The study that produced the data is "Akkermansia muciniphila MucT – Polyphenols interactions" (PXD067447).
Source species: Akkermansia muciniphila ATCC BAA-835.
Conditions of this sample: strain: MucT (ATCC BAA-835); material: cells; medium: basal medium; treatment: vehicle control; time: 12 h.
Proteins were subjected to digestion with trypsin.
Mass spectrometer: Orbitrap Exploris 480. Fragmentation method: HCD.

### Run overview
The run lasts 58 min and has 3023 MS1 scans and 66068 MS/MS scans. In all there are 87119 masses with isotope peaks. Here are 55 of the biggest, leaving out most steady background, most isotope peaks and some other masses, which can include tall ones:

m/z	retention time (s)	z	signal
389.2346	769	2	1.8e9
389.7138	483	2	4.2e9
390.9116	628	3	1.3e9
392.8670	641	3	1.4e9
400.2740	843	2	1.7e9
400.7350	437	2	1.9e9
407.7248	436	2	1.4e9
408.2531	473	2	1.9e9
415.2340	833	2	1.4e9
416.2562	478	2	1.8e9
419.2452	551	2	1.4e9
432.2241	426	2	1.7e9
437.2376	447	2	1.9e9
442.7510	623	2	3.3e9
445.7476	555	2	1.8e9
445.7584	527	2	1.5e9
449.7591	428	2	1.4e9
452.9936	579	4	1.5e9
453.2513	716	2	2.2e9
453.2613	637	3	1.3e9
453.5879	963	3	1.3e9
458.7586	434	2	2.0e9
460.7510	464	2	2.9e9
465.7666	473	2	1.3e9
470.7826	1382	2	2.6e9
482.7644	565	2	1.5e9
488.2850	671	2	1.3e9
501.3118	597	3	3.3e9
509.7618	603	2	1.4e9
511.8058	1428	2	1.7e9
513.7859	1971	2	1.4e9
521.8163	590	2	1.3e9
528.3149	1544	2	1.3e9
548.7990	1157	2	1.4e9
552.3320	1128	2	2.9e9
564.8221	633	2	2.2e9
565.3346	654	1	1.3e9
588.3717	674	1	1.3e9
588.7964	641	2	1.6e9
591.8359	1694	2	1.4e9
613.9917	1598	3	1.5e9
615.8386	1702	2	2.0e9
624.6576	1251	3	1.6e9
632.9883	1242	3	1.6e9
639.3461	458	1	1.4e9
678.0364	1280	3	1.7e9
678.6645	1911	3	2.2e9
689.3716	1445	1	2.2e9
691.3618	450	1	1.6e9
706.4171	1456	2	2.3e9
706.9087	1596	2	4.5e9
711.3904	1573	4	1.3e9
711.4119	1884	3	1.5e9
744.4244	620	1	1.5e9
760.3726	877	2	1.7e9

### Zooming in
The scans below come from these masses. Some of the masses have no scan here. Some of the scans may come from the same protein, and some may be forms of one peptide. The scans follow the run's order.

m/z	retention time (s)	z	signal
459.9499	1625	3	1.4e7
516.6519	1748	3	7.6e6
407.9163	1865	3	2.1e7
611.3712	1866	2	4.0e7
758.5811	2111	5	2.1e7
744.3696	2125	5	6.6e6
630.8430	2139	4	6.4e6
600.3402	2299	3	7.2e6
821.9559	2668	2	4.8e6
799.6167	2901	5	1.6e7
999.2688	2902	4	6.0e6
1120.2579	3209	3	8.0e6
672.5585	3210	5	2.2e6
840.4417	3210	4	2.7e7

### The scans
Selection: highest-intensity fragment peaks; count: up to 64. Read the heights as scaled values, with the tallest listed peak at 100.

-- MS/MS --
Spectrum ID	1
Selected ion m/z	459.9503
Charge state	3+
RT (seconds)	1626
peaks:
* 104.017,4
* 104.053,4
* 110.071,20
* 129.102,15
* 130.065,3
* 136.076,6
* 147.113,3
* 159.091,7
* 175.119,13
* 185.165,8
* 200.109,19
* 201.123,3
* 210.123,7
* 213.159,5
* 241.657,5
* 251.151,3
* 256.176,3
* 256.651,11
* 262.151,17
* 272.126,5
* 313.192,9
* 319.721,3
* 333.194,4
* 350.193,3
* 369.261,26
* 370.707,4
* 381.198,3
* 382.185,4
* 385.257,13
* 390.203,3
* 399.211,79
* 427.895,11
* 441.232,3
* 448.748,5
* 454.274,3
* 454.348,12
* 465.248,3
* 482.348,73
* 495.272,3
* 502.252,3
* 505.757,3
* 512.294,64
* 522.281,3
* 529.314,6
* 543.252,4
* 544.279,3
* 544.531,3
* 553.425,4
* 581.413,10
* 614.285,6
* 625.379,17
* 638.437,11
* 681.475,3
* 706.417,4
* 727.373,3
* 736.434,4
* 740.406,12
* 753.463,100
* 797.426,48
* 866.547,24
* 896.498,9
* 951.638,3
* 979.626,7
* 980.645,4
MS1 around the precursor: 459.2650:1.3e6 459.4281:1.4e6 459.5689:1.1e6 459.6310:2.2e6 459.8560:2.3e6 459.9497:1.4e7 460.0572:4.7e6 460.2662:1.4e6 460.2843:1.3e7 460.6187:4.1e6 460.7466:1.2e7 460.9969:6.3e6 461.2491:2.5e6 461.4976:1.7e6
Peptide call: RVLIVGDILHSR
Certainty: high, 99%
Source protein: Aspartate carbamoyltransferase catalytic subunit (pyrB, B2ULR3)
Annotated peaks: imm(H) at 110.07; y1 at 175.12; int VL-CO at 185.17; y3^2 at 200.11; int VL at 213.16; int LH at 251.15; b2 at 256.18; y4^2 at 256.65; y2 at 262.15; int VGD at 272.13; y5^2 at 313.19; b6^2 at 319.72; b3 at 369.26; y6^2 at 370.71; y3-H2O at 381.20; y3-NH3 at 382.19; y3 at 399.21; y8^2 at 448.75; p-NH3^3 at 454.27; a4 at 454.35; b4 at 482.35; y4-NH3 at 495.27; y4 at 512.29; b5 at 581.41; y5 at 625.38; b6 at 638.44; b7-NH3 at 736.43; y6 at 740.41; b7 at 753.46; y7 at 797.43; b8 at 866.55; y8 at 896.50; a9 at 951.64; b9 at 979.63
Probably co-isolated: AGREEALQMLEKKDTLPPIR [z=5] - y3 at 385.26; b5 at 543.25; b6 at 614.29; b7 at 727.37

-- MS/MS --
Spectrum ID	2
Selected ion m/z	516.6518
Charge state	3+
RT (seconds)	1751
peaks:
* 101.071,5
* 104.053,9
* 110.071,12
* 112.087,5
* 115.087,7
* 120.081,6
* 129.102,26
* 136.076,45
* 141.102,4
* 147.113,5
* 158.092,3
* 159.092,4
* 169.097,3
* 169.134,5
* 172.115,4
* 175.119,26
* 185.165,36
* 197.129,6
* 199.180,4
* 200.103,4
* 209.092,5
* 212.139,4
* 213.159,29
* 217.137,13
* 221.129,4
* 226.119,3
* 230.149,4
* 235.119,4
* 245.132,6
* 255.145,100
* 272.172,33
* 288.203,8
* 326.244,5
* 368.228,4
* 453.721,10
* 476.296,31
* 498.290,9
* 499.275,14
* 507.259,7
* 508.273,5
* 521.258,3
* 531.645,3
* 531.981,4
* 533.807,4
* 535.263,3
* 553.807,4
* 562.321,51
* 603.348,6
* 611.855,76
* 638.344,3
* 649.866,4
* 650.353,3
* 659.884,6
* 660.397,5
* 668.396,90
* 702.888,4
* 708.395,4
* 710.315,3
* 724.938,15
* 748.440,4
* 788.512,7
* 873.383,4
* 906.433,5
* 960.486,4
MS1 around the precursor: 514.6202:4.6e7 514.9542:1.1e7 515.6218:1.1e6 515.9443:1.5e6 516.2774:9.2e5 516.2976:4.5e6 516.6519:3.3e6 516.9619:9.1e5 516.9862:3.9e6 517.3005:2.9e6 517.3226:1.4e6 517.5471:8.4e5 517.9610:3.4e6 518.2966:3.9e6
Peptide call: VLIVGDILHSRVAR
Certainty: high, 99%
Source protein: Aspartate carbamoyltransferase catalytic subunit (pyrB, B2ULR3)
Annotated peaks: imm(H) at 110.07; imm(R-NH3) at 112.09; y1-NH3 at 158.09; y1 at 175.12; a2 at 185.17; b2 at 213.16; b3 at 326.24; y8^2 at 476.30; y9^2 at 533.81; y10-NH3^2 at 553.81; y10^2 at 562.32; y11^2 at 611.86; y12-NH3^2 at 659.88; y12^2 at 668.40; y6-NH3 at 708.40; y13^2 at 724.94

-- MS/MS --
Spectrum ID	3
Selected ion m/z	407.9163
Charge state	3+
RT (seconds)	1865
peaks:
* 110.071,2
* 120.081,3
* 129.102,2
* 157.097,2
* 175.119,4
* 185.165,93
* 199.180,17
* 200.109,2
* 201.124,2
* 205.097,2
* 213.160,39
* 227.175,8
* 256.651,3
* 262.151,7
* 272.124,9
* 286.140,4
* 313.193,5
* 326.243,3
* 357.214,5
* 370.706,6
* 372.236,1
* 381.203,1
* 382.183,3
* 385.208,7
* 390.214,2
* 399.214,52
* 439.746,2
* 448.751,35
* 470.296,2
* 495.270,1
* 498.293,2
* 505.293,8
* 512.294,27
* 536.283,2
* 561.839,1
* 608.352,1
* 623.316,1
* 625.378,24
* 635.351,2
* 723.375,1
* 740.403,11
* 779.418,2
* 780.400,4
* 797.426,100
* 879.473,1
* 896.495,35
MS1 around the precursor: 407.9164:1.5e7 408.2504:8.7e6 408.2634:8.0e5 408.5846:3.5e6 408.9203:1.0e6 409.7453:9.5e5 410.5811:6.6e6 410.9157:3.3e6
Compared with scan 1, the neutral mass is about 156.10 Da lighter. Recurring here: scan 1's y4^2, y5, y5^2, y6, y6^2, y7, y8 and y8^2. Moved by the same mass: scan 1's b3 to 213.16 (b2 here), b4 to 326.24 (b3 here).
Peptide call: VLIVGDILHSR
Certainty: high, 99%
Source protein: Aspartate carbamoyltransferase catalytic subunit (pyrB, B2ULR3)
Annotated peaks: imm(H) at 110.07; int VG-CO at 129.10; int VG at 157.10; y1 at 175.12; a2 at 185.17; int LI-CO at 199.18; y3^2 at 200.11; b2 at 213.16; int LI at 227.18; y4^2 at 256.65; y2 at 262.15; int VGD at 272.12; int GDI at 286.14; y5^2 at 313.19; b3 at 326.24; y6^2 at 370.71; y3-H2O at 381.20; y3-NH3 at 382.18; int IVGD at 385.21; y7-H2O^2 at 390.21; y3 at 399.21; y8-H2O^2 at 439.75; y8^2 at 448.75; y4-NH3 at 495.27; y9^2 at 505.29; y4 at 512.29; y10^2 at 561.84; y5-NH3 at 608.35; y5 at 625.38; y6-NH3 at 723.38; y6 at 740.40; y7-H2O at 779.42; y7-NH3 at 780.40; y7 at 797.43; y8-NH3 at 879.47; y8 at 896.50

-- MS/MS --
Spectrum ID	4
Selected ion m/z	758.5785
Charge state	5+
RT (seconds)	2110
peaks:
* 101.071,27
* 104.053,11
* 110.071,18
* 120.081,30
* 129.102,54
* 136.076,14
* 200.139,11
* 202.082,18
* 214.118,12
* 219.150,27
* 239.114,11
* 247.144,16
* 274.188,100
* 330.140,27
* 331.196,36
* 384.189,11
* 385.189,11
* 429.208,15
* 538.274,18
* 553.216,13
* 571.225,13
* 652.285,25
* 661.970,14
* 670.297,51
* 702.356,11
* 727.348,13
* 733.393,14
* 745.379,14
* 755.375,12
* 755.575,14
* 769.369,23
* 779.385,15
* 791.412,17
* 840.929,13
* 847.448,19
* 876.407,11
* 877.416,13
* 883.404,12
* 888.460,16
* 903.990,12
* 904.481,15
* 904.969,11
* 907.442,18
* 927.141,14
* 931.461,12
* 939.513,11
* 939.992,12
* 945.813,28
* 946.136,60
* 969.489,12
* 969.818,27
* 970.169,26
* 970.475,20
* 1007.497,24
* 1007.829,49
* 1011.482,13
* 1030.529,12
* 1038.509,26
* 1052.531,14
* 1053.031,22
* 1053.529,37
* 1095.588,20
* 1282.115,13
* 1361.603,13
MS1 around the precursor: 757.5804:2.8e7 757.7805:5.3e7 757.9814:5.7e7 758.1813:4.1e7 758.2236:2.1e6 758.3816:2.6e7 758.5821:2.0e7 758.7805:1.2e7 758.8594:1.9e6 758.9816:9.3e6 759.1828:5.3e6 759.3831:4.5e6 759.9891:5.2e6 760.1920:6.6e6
Peptide call: HTC[+71.0371]ASVVNAGDGAHAHPSQALLDSFTIREVFPDVR
Certainty: low, 40%
Source protein: Aspartate carbamoyltransferase catalytic subunit (pyrB, B2ULR3), if the peptide is right
Annotated peaks: imm(Q) at 101.07; imm(H) at 110.07; imm(F) at 120.08; b2 at 239.11; y2 at 274.19; int PSQA at 384.19; b7^2 at 385.19; b5-H2O at 553.22; b5 at 571.23; b6-H2O at 652.29; b6 at 670.30; y12^2 at 733.39; b7 at 769.37; y14^2 at 847.45; b8 at 883.40; y24^3 at 888.46; y15^2 at 903.99; y16^2 at 939.51; y26^3 at 945.81; y27^3 at 969.49; y27^3 M+1 at 969.82; y28^3 at 1007.50; y28^3 M+1 at 1007.83; b10 at 1011.48; y19^2 at 1095.59

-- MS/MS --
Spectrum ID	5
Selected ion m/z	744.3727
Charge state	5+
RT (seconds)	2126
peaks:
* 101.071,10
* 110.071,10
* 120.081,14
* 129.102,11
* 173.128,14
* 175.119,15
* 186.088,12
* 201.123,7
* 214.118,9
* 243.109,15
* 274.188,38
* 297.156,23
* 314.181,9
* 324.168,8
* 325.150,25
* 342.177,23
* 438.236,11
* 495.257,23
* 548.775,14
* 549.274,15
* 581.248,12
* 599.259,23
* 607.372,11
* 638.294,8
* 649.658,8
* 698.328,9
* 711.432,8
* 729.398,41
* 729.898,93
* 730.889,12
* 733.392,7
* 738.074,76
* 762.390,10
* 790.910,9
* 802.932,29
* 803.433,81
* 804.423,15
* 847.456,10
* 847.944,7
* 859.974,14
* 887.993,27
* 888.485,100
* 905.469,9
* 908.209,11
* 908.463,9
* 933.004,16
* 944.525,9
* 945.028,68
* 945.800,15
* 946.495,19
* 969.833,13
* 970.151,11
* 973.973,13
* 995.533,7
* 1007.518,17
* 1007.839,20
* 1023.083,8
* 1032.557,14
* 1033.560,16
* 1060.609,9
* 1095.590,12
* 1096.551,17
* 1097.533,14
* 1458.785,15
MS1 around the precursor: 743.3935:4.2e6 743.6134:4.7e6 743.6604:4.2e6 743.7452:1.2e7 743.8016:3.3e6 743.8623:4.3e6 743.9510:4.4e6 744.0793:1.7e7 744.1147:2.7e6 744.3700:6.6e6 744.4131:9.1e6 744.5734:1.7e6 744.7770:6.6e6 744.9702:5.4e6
Peptide call: HTCASVVNAGDGAHAHPSQALLDSFTIREVFPDVR
Certainty: fairly high, 90%
Source protein: Aspartate carbamoyltransferase catalytic subunit (pyrB, B2ULR3)
Annotated peaks: imm(Q) at 101.07; imm(H) at 110.07; imm(F) at 120.08; y1 at 175.12; y2 at 274.19; b6-H2O at 581.25; b6 at 599.26; b7 at 698.33; y12^2 at 733.39; y13^2 at 790.91; y14^2 at 847.46; y26^3 at 945.80; y28^3 at 1007.52; y19^2 at 1095.59

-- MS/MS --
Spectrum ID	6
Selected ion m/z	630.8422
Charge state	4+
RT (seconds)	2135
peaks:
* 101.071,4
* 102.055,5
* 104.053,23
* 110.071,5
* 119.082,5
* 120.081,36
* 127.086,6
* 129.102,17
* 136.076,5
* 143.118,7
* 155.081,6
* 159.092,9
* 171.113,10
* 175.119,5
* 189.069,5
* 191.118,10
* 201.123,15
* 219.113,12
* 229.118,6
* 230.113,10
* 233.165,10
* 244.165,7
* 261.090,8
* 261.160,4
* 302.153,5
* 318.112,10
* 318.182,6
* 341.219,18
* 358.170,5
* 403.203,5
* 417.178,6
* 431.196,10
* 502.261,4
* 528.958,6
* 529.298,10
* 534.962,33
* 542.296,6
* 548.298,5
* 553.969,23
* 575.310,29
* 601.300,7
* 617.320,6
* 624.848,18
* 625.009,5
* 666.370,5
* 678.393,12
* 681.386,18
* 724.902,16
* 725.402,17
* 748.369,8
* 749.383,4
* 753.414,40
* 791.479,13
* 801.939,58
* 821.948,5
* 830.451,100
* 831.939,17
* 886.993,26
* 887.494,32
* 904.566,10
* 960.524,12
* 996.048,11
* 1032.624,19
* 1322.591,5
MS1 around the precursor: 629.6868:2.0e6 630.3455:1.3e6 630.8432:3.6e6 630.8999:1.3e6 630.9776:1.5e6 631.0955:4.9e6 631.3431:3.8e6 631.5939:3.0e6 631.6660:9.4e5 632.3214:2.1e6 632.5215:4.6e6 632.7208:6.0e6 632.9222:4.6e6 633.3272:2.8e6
Peptide call: LGMEVAFLGPGSLVPRTEHSGIPR
Certainty: high, 99%
Source protein: Aspartate carbamoyltransferase catalytic subunit (pyrB, B2ULR3)
Annotated peaks: imm(E) at 102.06; imm(M) at 104.05; imm(H) at 110.07; imm(F) at 120.08; int GP-CO at 127.09; a2 at 143.12; int GP at 155.08; b2 at 171.11; y1 at 175.12; int GM at 189.07; int AF-CO at 191.12; int SL at 201.12; int AF at 219.11; int EV at 229.12; int FL-CO at 233.17; int ME at 261.09; int FL at 261.16; b3 at 302.15; int GME at 318.11; int VAF at 318.18; a4 at 403.20; int GMEV at 417.18; b4 at 431.20; y15^3 at 534.96; y16^3 at 553.97; y10^2 at 575.31; b6 at 601.30; y11^2 at 624.85; y6 at 666.37; y12^2 at 681.39; y13^2 at 724.90; y13^2 M+1 at 725.40; b7 at 748.37; y14^2 at 753.41; y15^2 at 801.94; y16^2 at 830.45; y17^2 at 886.99; y17^2 M+1 at 887.49; y18^2 at 960.52; y19^2 at 996.05

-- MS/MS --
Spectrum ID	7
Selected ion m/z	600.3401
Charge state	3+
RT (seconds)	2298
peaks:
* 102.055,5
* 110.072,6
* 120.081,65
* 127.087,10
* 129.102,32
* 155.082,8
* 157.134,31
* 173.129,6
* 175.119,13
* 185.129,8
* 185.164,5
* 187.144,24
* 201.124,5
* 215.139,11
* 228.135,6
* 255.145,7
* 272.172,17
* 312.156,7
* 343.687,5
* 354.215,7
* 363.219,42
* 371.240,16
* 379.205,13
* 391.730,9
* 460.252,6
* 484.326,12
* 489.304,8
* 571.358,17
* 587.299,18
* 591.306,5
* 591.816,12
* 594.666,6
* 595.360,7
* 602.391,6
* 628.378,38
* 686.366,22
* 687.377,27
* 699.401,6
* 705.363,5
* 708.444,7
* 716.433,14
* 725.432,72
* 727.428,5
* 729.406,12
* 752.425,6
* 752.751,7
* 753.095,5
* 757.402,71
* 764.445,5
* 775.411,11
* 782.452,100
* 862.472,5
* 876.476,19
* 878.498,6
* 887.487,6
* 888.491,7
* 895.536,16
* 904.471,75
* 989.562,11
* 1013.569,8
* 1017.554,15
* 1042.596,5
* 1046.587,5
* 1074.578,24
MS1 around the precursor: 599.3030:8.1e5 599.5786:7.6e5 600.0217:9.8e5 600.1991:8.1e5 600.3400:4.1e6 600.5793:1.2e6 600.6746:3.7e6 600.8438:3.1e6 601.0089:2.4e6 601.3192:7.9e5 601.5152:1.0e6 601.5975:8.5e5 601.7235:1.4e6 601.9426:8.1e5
Peptide call: RLGMEVAFLGPGSLVPR
Certainty: high, 99%
Source protein: Aspartate carbamoyltransferase catalytic subunit (pyrB, B2ULR3)
Annotated peaks: imm(E) at 102.06; imm(F) at 120.08; b2-NH3^2 at 127.09; int GP at 155.08; int SL-CO at 173.13; y1 at 175.12; int SL at 201.12; y2-NH3 at 255.15; y2 at 272.17; b6^2 at 343.69; y3-NH3 at 354.22; y7^2 at 363.22; y3 at 371.24; b7^2 at 379.21; y8^2 at 391.73; y4 at 484.33; y5 at 571.36; b5 at 587.30; p-NH3^3 at 594.67; y6 at 628.38; b6 at 686.37; y7 at 725.43; a7 at 729.41; b7 at 757.40; y8-H2O at 764.45; y8 at 782.45; a8 at 876.48; y9 at 895.54; b8 at 904.47; a9 at 989.56; b9 at 1017.55; y10 at 1042.60; a10 at 1046.59; b10 at 1074.58

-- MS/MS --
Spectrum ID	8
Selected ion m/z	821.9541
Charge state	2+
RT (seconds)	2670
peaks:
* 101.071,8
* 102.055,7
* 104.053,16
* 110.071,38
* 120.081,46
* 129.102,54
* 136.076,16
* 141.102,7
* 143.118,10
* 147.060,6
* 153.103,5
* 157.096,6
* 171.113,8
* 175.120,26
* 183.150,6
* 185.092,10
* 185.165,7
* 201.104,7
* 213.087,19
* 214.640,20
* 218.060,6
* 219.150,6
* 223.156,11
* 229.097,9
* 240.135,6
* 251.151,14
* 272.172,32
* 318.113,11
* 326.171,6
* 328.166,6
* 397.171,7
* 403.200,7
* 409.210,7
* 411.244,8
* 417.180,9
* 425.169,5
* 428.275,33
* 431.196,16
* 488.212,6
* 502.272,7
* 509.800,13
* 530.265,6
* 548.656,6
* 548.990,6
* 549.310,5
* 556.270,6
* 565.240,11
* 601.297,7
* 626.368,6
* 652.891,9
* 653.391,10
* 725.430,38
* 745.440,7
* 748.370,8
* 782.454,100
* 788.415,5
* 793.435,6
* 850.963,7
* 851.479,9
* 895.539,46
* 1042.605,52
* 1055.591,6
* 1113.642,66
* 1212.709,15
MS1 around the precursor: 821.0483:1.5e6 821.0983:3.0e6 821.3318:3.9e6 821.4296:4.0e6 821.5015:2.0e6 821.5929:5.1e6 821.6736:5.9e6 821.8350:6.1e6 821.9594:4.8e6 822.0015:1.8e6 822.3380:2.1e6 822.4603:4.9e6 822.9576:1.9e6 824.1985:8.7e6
Compared with scan 7, the neutral mass is about 156.10 Da lighter. The peaks in common include that scan's y1, y2, y7, y8, y9 and y10. Shifted by that mass: that scan's b5 to 431.20 (b4 here), b6 to 530.27 (b5 here), b7 to 601.30 (b6 here), b8 to 748.37 (b7 here).
Peptide call: LGMEVAFLGPGSLVPR
Certainty: high, 99%
Source protein: Aspartate carbamoyltransferase catalytic subunit (pyrB, B2ULR3)
Annotated peaks: imm(E) at 102.06; imm(M) at 104.05; imm(F) at 120.08; a2 at 143.12; b2-H2O at 153.10; b2 at 171.11; y1 at 175.12; y2 at 272.17; int GME at 318.11; a4 at 403.20; int GMEV at 417.18; b4 at 431.20; a5 at 502.27; b5 at 530.27; b6 at 601.30; y7 at 725.43; b7 at 748.37; y8 at 782.45; y9 at 895.54; y10 at 1042.61; y11 at 1113.64; y12 at 1212.71

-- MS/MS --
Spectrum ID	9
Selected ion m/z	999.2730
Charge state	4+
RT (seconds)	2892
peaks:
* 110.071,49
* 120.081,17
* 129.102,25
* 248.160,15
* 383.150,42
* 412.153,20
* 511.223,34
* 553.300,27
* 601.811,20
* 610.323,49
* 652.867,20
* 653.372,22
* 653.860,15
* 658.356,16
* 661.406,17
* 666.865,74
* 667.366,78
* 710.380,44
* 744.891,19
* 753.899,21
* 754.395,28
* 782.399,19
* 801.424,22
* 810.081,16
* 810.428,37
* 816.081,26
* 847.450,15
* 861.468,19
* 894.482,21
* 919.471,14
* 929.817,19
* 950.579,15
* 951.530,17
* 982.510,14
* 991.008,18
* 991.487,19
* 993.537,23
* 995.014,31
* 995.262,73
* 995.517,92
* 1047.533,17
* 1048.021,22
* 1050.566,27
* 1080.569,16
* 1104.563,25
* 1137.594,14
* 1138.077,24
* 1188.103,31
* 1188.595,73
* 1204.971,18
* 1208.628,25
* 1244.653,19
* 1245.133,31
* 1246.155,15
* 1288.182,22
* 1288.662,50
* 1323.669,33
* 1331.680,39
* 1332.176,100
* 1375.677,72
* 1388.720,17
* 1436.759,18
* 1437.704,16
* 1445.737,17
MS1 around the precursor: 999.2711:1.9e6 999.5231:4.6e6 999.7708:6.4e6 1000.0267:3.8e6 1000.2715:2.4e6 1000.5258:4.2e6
Peptide call: MNHPRKDLLNISSLTDEEIHTLLDSAGPMKELFTK
Certainty: fairly high, 90%
Source protein: Aspartate carbamoyltransferase catalytic subunit (pyrB, B2ULR3)
Annotated peaks: imm(H) at 110.07; imm(F) at 120.08; y1-H2O at 129.10; y2 at 248.16; b3 at 383.15; b9^2 at 553.30; b10-NH3^2 at 601.81; b10^2 at 610.32; b11-NH3^2 at 658.36; b11^2 at 666.87; b11^2 M+1 at 667.37; b12^2 at 710.38; b13-H2O^2 at 744.89; b13^2 at 753.90; b13^2 M+1 at 754.40; b14-H2O^2 at 801.42; b14^2 at 810.43; y16^2 at 894.48; y8 at 993.54; p-NH3^4 at 995.01; p-NH3^4 M+1 at 995.26; p-NH3^4 M+2 at 995.52; b18^2 at 1047.53; y9 at 1050.57; y10-NH3 at 1104.56; y21^2 at 1188.10; y21^2 M+1 at 1188.60; y11 at 1208.63; y22^2 at 1244.65; y12 at 1323.67; y24^2 at 1331.68; y24^2 M+1 at 1332.18; y13 at 1436.76

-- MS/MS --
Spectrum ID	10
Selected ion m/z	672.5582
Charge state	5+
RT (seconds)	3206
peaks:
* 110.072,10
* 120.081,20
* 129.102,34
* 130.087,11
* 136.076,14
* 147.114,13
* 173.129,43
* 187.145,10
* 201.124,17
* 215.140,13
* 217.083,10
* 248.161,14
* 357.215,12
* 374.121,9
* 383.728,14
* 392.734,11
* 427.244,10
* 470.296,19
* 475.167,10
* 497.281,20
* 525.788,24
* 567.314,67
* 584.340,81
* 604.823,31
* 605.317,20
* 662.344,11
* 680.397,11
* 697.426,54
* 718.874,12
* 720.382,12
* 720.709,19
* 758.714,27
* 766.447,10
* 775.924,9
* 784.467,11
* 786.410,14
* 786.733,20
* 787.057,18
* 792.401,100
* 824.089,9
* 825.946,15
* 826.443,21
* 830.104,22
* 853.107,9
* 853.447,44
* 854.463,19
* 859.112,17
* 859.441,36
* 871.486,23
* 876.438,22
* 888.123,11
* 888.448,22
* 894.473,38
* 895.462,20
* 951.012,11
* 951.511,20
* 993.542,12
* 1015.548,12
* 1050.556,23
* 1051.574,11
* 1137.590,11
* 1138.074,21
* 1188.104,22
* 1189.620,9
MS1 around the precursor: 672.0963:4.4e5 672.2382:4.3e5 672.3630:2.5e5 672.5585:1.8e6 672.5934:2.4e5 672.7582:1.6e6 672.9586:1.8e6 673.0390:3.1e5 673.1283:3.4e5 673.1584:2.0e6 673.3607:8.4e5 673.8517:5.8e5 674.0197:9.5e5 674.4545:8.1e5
Compared with scan 9, the neutral mass is about 635.31 Da lighter. Recurring here: scan 9's y2, y8, y9, y16^2 and y21^2. Shifted by that mass, divided by the ion's charge: scan 9's b12^2 to 392.73 (b7^2 here).
Peptide call: KDLLNISSLTDEEIHTLLDSAGPMKELFTK
Certainty: high, 99%
Source protein: Aspartate carbamoyltransferase catalytic subunit (pyrB, B2ULR3)
Annotated peaks: imm(H) at 110.07; imm(F) at 120.08; y1-H2O at 129.10; y1-NH3 at 130.09; y1 at 147.11; int IS-CO at 173.13; int LT-CO at 187.15; int IS at 201.12; int LT at 215.14; int TD at 217.08; y2 at 248.16; b3 at 357.22; int DEE at 374.12; b7-H2O^2 at 383.73; b7^2 at 392.73; b8-H2O^2 at 427.24; b4 at 470.30; int TDEE at 475.17; y8^2 at 497.28; y9^2 at 525.79; b5-NH3 at 567.31; b5 at 584.34; y11^2 at 604.82; y12^2 at 662.34; b6-NH3 at 680.40; b6 at 697.43; y13^2 at 718.87; y19^3 at 720.38; y20^3 at 758.71; b7-H2O at 766.45; b7 at 784.47; b14^2 at 786.41; y21^3 at 792.40; y15^2 at 825.95; y15^2 M+1 at 826.44; y22^3 at 830.10; b8-NH3 at 854.46; y23^3 at 859.11; y23^3 M+1 at 859.44; b8 at 871.49; y24^3 at 888.12; y16^2 at 894.47; y17^2 at 951.01; y17^2 M+1 at 951.51; y8 at 993.54; y18^2 at 1015.55; y9 at 1050.56; y20^2 at 1137.59; y21^2 at 1188.10

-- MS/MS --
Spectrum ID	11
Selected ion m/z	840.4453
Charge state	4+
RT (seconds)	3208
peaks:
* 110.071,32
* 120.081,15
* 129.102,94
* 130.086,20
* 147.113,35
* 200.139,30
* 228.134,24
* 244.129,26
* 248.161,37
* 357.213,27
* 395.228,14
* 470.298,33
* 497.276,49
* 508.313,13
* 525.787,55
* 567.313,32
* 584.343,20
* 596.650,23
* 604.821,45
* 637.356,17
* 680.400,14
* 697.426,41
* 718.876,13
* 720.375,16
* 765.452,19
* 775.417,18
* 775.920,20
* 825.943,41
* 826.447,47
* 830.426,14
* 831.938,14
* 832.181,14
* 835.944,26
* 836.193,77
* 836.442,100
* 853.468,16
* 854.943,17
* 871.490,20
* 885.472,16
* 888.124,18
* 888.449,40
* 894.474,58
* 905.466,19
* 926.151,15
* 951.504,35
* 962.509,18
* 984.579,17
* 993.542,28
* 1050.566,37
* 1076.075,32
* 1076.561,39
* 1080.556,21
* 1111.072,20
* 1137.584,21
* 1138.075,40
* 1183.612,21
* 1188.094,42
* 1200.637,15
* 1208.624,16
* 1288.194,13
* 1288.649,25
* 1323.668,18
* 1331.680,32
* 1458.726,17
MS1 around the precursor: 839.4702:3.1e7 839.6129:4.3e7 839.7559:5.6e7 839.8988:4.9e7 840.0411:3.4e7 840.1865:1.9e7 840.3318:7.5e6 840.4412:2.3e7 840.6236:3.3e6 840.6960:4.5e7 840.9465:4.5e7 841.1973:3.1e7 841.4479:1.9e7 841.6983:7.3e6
Same neutral mass as scan 10, at another charge and at about the same time. Recurring here: that scan's y9, y9^2, y11^2, y13^2, y15^2, y16^2, y19^3 and y21^2.
Peptide call: KDLLNISSLTDEEIHTLLDSAGPMKELFTK
Certainty: high, 99%
Source protein: Aspartate carbamoyltransferase catalytic subunit (pyrB, B2ULR3)
Annotated peaks: imm(H) at 110.07; imm(F) at 120.08; y1-H2O at 129.10; y1-NH3 at 130.09; y1 at 147.11; int LN-CO at 200.14; int LN at 228.13; b2 at 244.13; y2 at 248.16; b3 at 357.21; y3 at 395.23; b4 at 470.30; y8^2 at 497.28; y4 at 508.31; y9^2 at 525.79; b5-NH3 at 567.31; b5 at 584.34; y16^3 at 596.65; y11^2 at 604.82; y5 at 637.36; b6-NH3 at 680.40; b6 at 697.43; y13^2 at 718.88; y19^3 at 720.38; y6 at 765.45; y14^2 at 775.42; y14^2 M+1 at 775.92; y15^2 at 825.94; y15^2 M+1 at 826.45; p-H2O^4 at 835.94; p-NH3^4 at 836.19; p-NH3^4 M+1 at 836.44; b15^2 at 854.94; b8 at 871.49; y16-H2O^2 at 885.47; y16^2 at 894.47; b16^2 at 905.47; b9 at 984.58; y8 at 993.54; y9 at 1050.57; b20-NH3^2 at 1111.07; b22^2 at 1183.61; y21^2 at 1188.09; b24-H2O^2 at 1288.65; y12 at 1323.67; y24^2 at 1331.68; b13 at 1458.73

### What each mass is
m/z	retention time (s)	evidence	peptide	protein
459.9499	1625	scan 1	RVLIVGDILHSR	pyrB
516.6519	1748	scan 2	VLIVGDILHSRVAR	pyrB
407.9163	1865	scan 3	VLIVGDILHSR	pyrB
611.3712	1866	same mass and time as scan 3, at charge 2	VLIVGDILHSR	pyrB
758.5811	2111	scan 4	HTC[+71.0371]ASVVNAGDGAHAHPSQALLDSFTIREVFPDVR (only a guess)	pyrB, if the peptide is right
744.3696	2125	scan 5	HTCASVVNAGDGAHAHPSQALLDSFTIREVFPDVR	pyrB
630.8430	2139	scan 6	LGMEVAFLGPGSLVPRTEHSGIPR	pyrB
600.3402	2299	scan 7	RLGMEVAFLGPGSLVPR	pyrB
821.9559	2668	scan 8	LGMEVAFLGPGSLVPR	pyrB
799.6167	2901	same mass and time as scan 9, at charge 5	MNHPRKDLLNISSLTDEEIHTLLDSAGPMKELFTK	pyrB
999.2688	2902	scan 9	MNHPRKDLLNISSLTDEEIHTLLDSAGPMKELFTK	pyrB
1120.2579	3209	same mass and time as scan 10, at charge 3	KDLLNISSLTDEEIHTLLDSAGPMKELFTK	pyrB
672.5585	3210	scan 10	KDLLNISSLTDEEIHTLLDSAGPMKELFTK	pyrB
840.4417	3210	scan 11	KDLLNISSLTDEEIHTLLDSAGPMKELFTK	pyrB

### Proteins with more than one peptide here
- Scans 1, 2, 3, 5, 6, 7, 8, 9, 10 and 11: 9 peptides of Aspartate carbamoyltransferase catalytic subunit (pyrB, B2ULR3). These scans cover residues 1-35, 121-155, 158-172 and 180-204 of its 309 residues. Scan 4 may belong here too.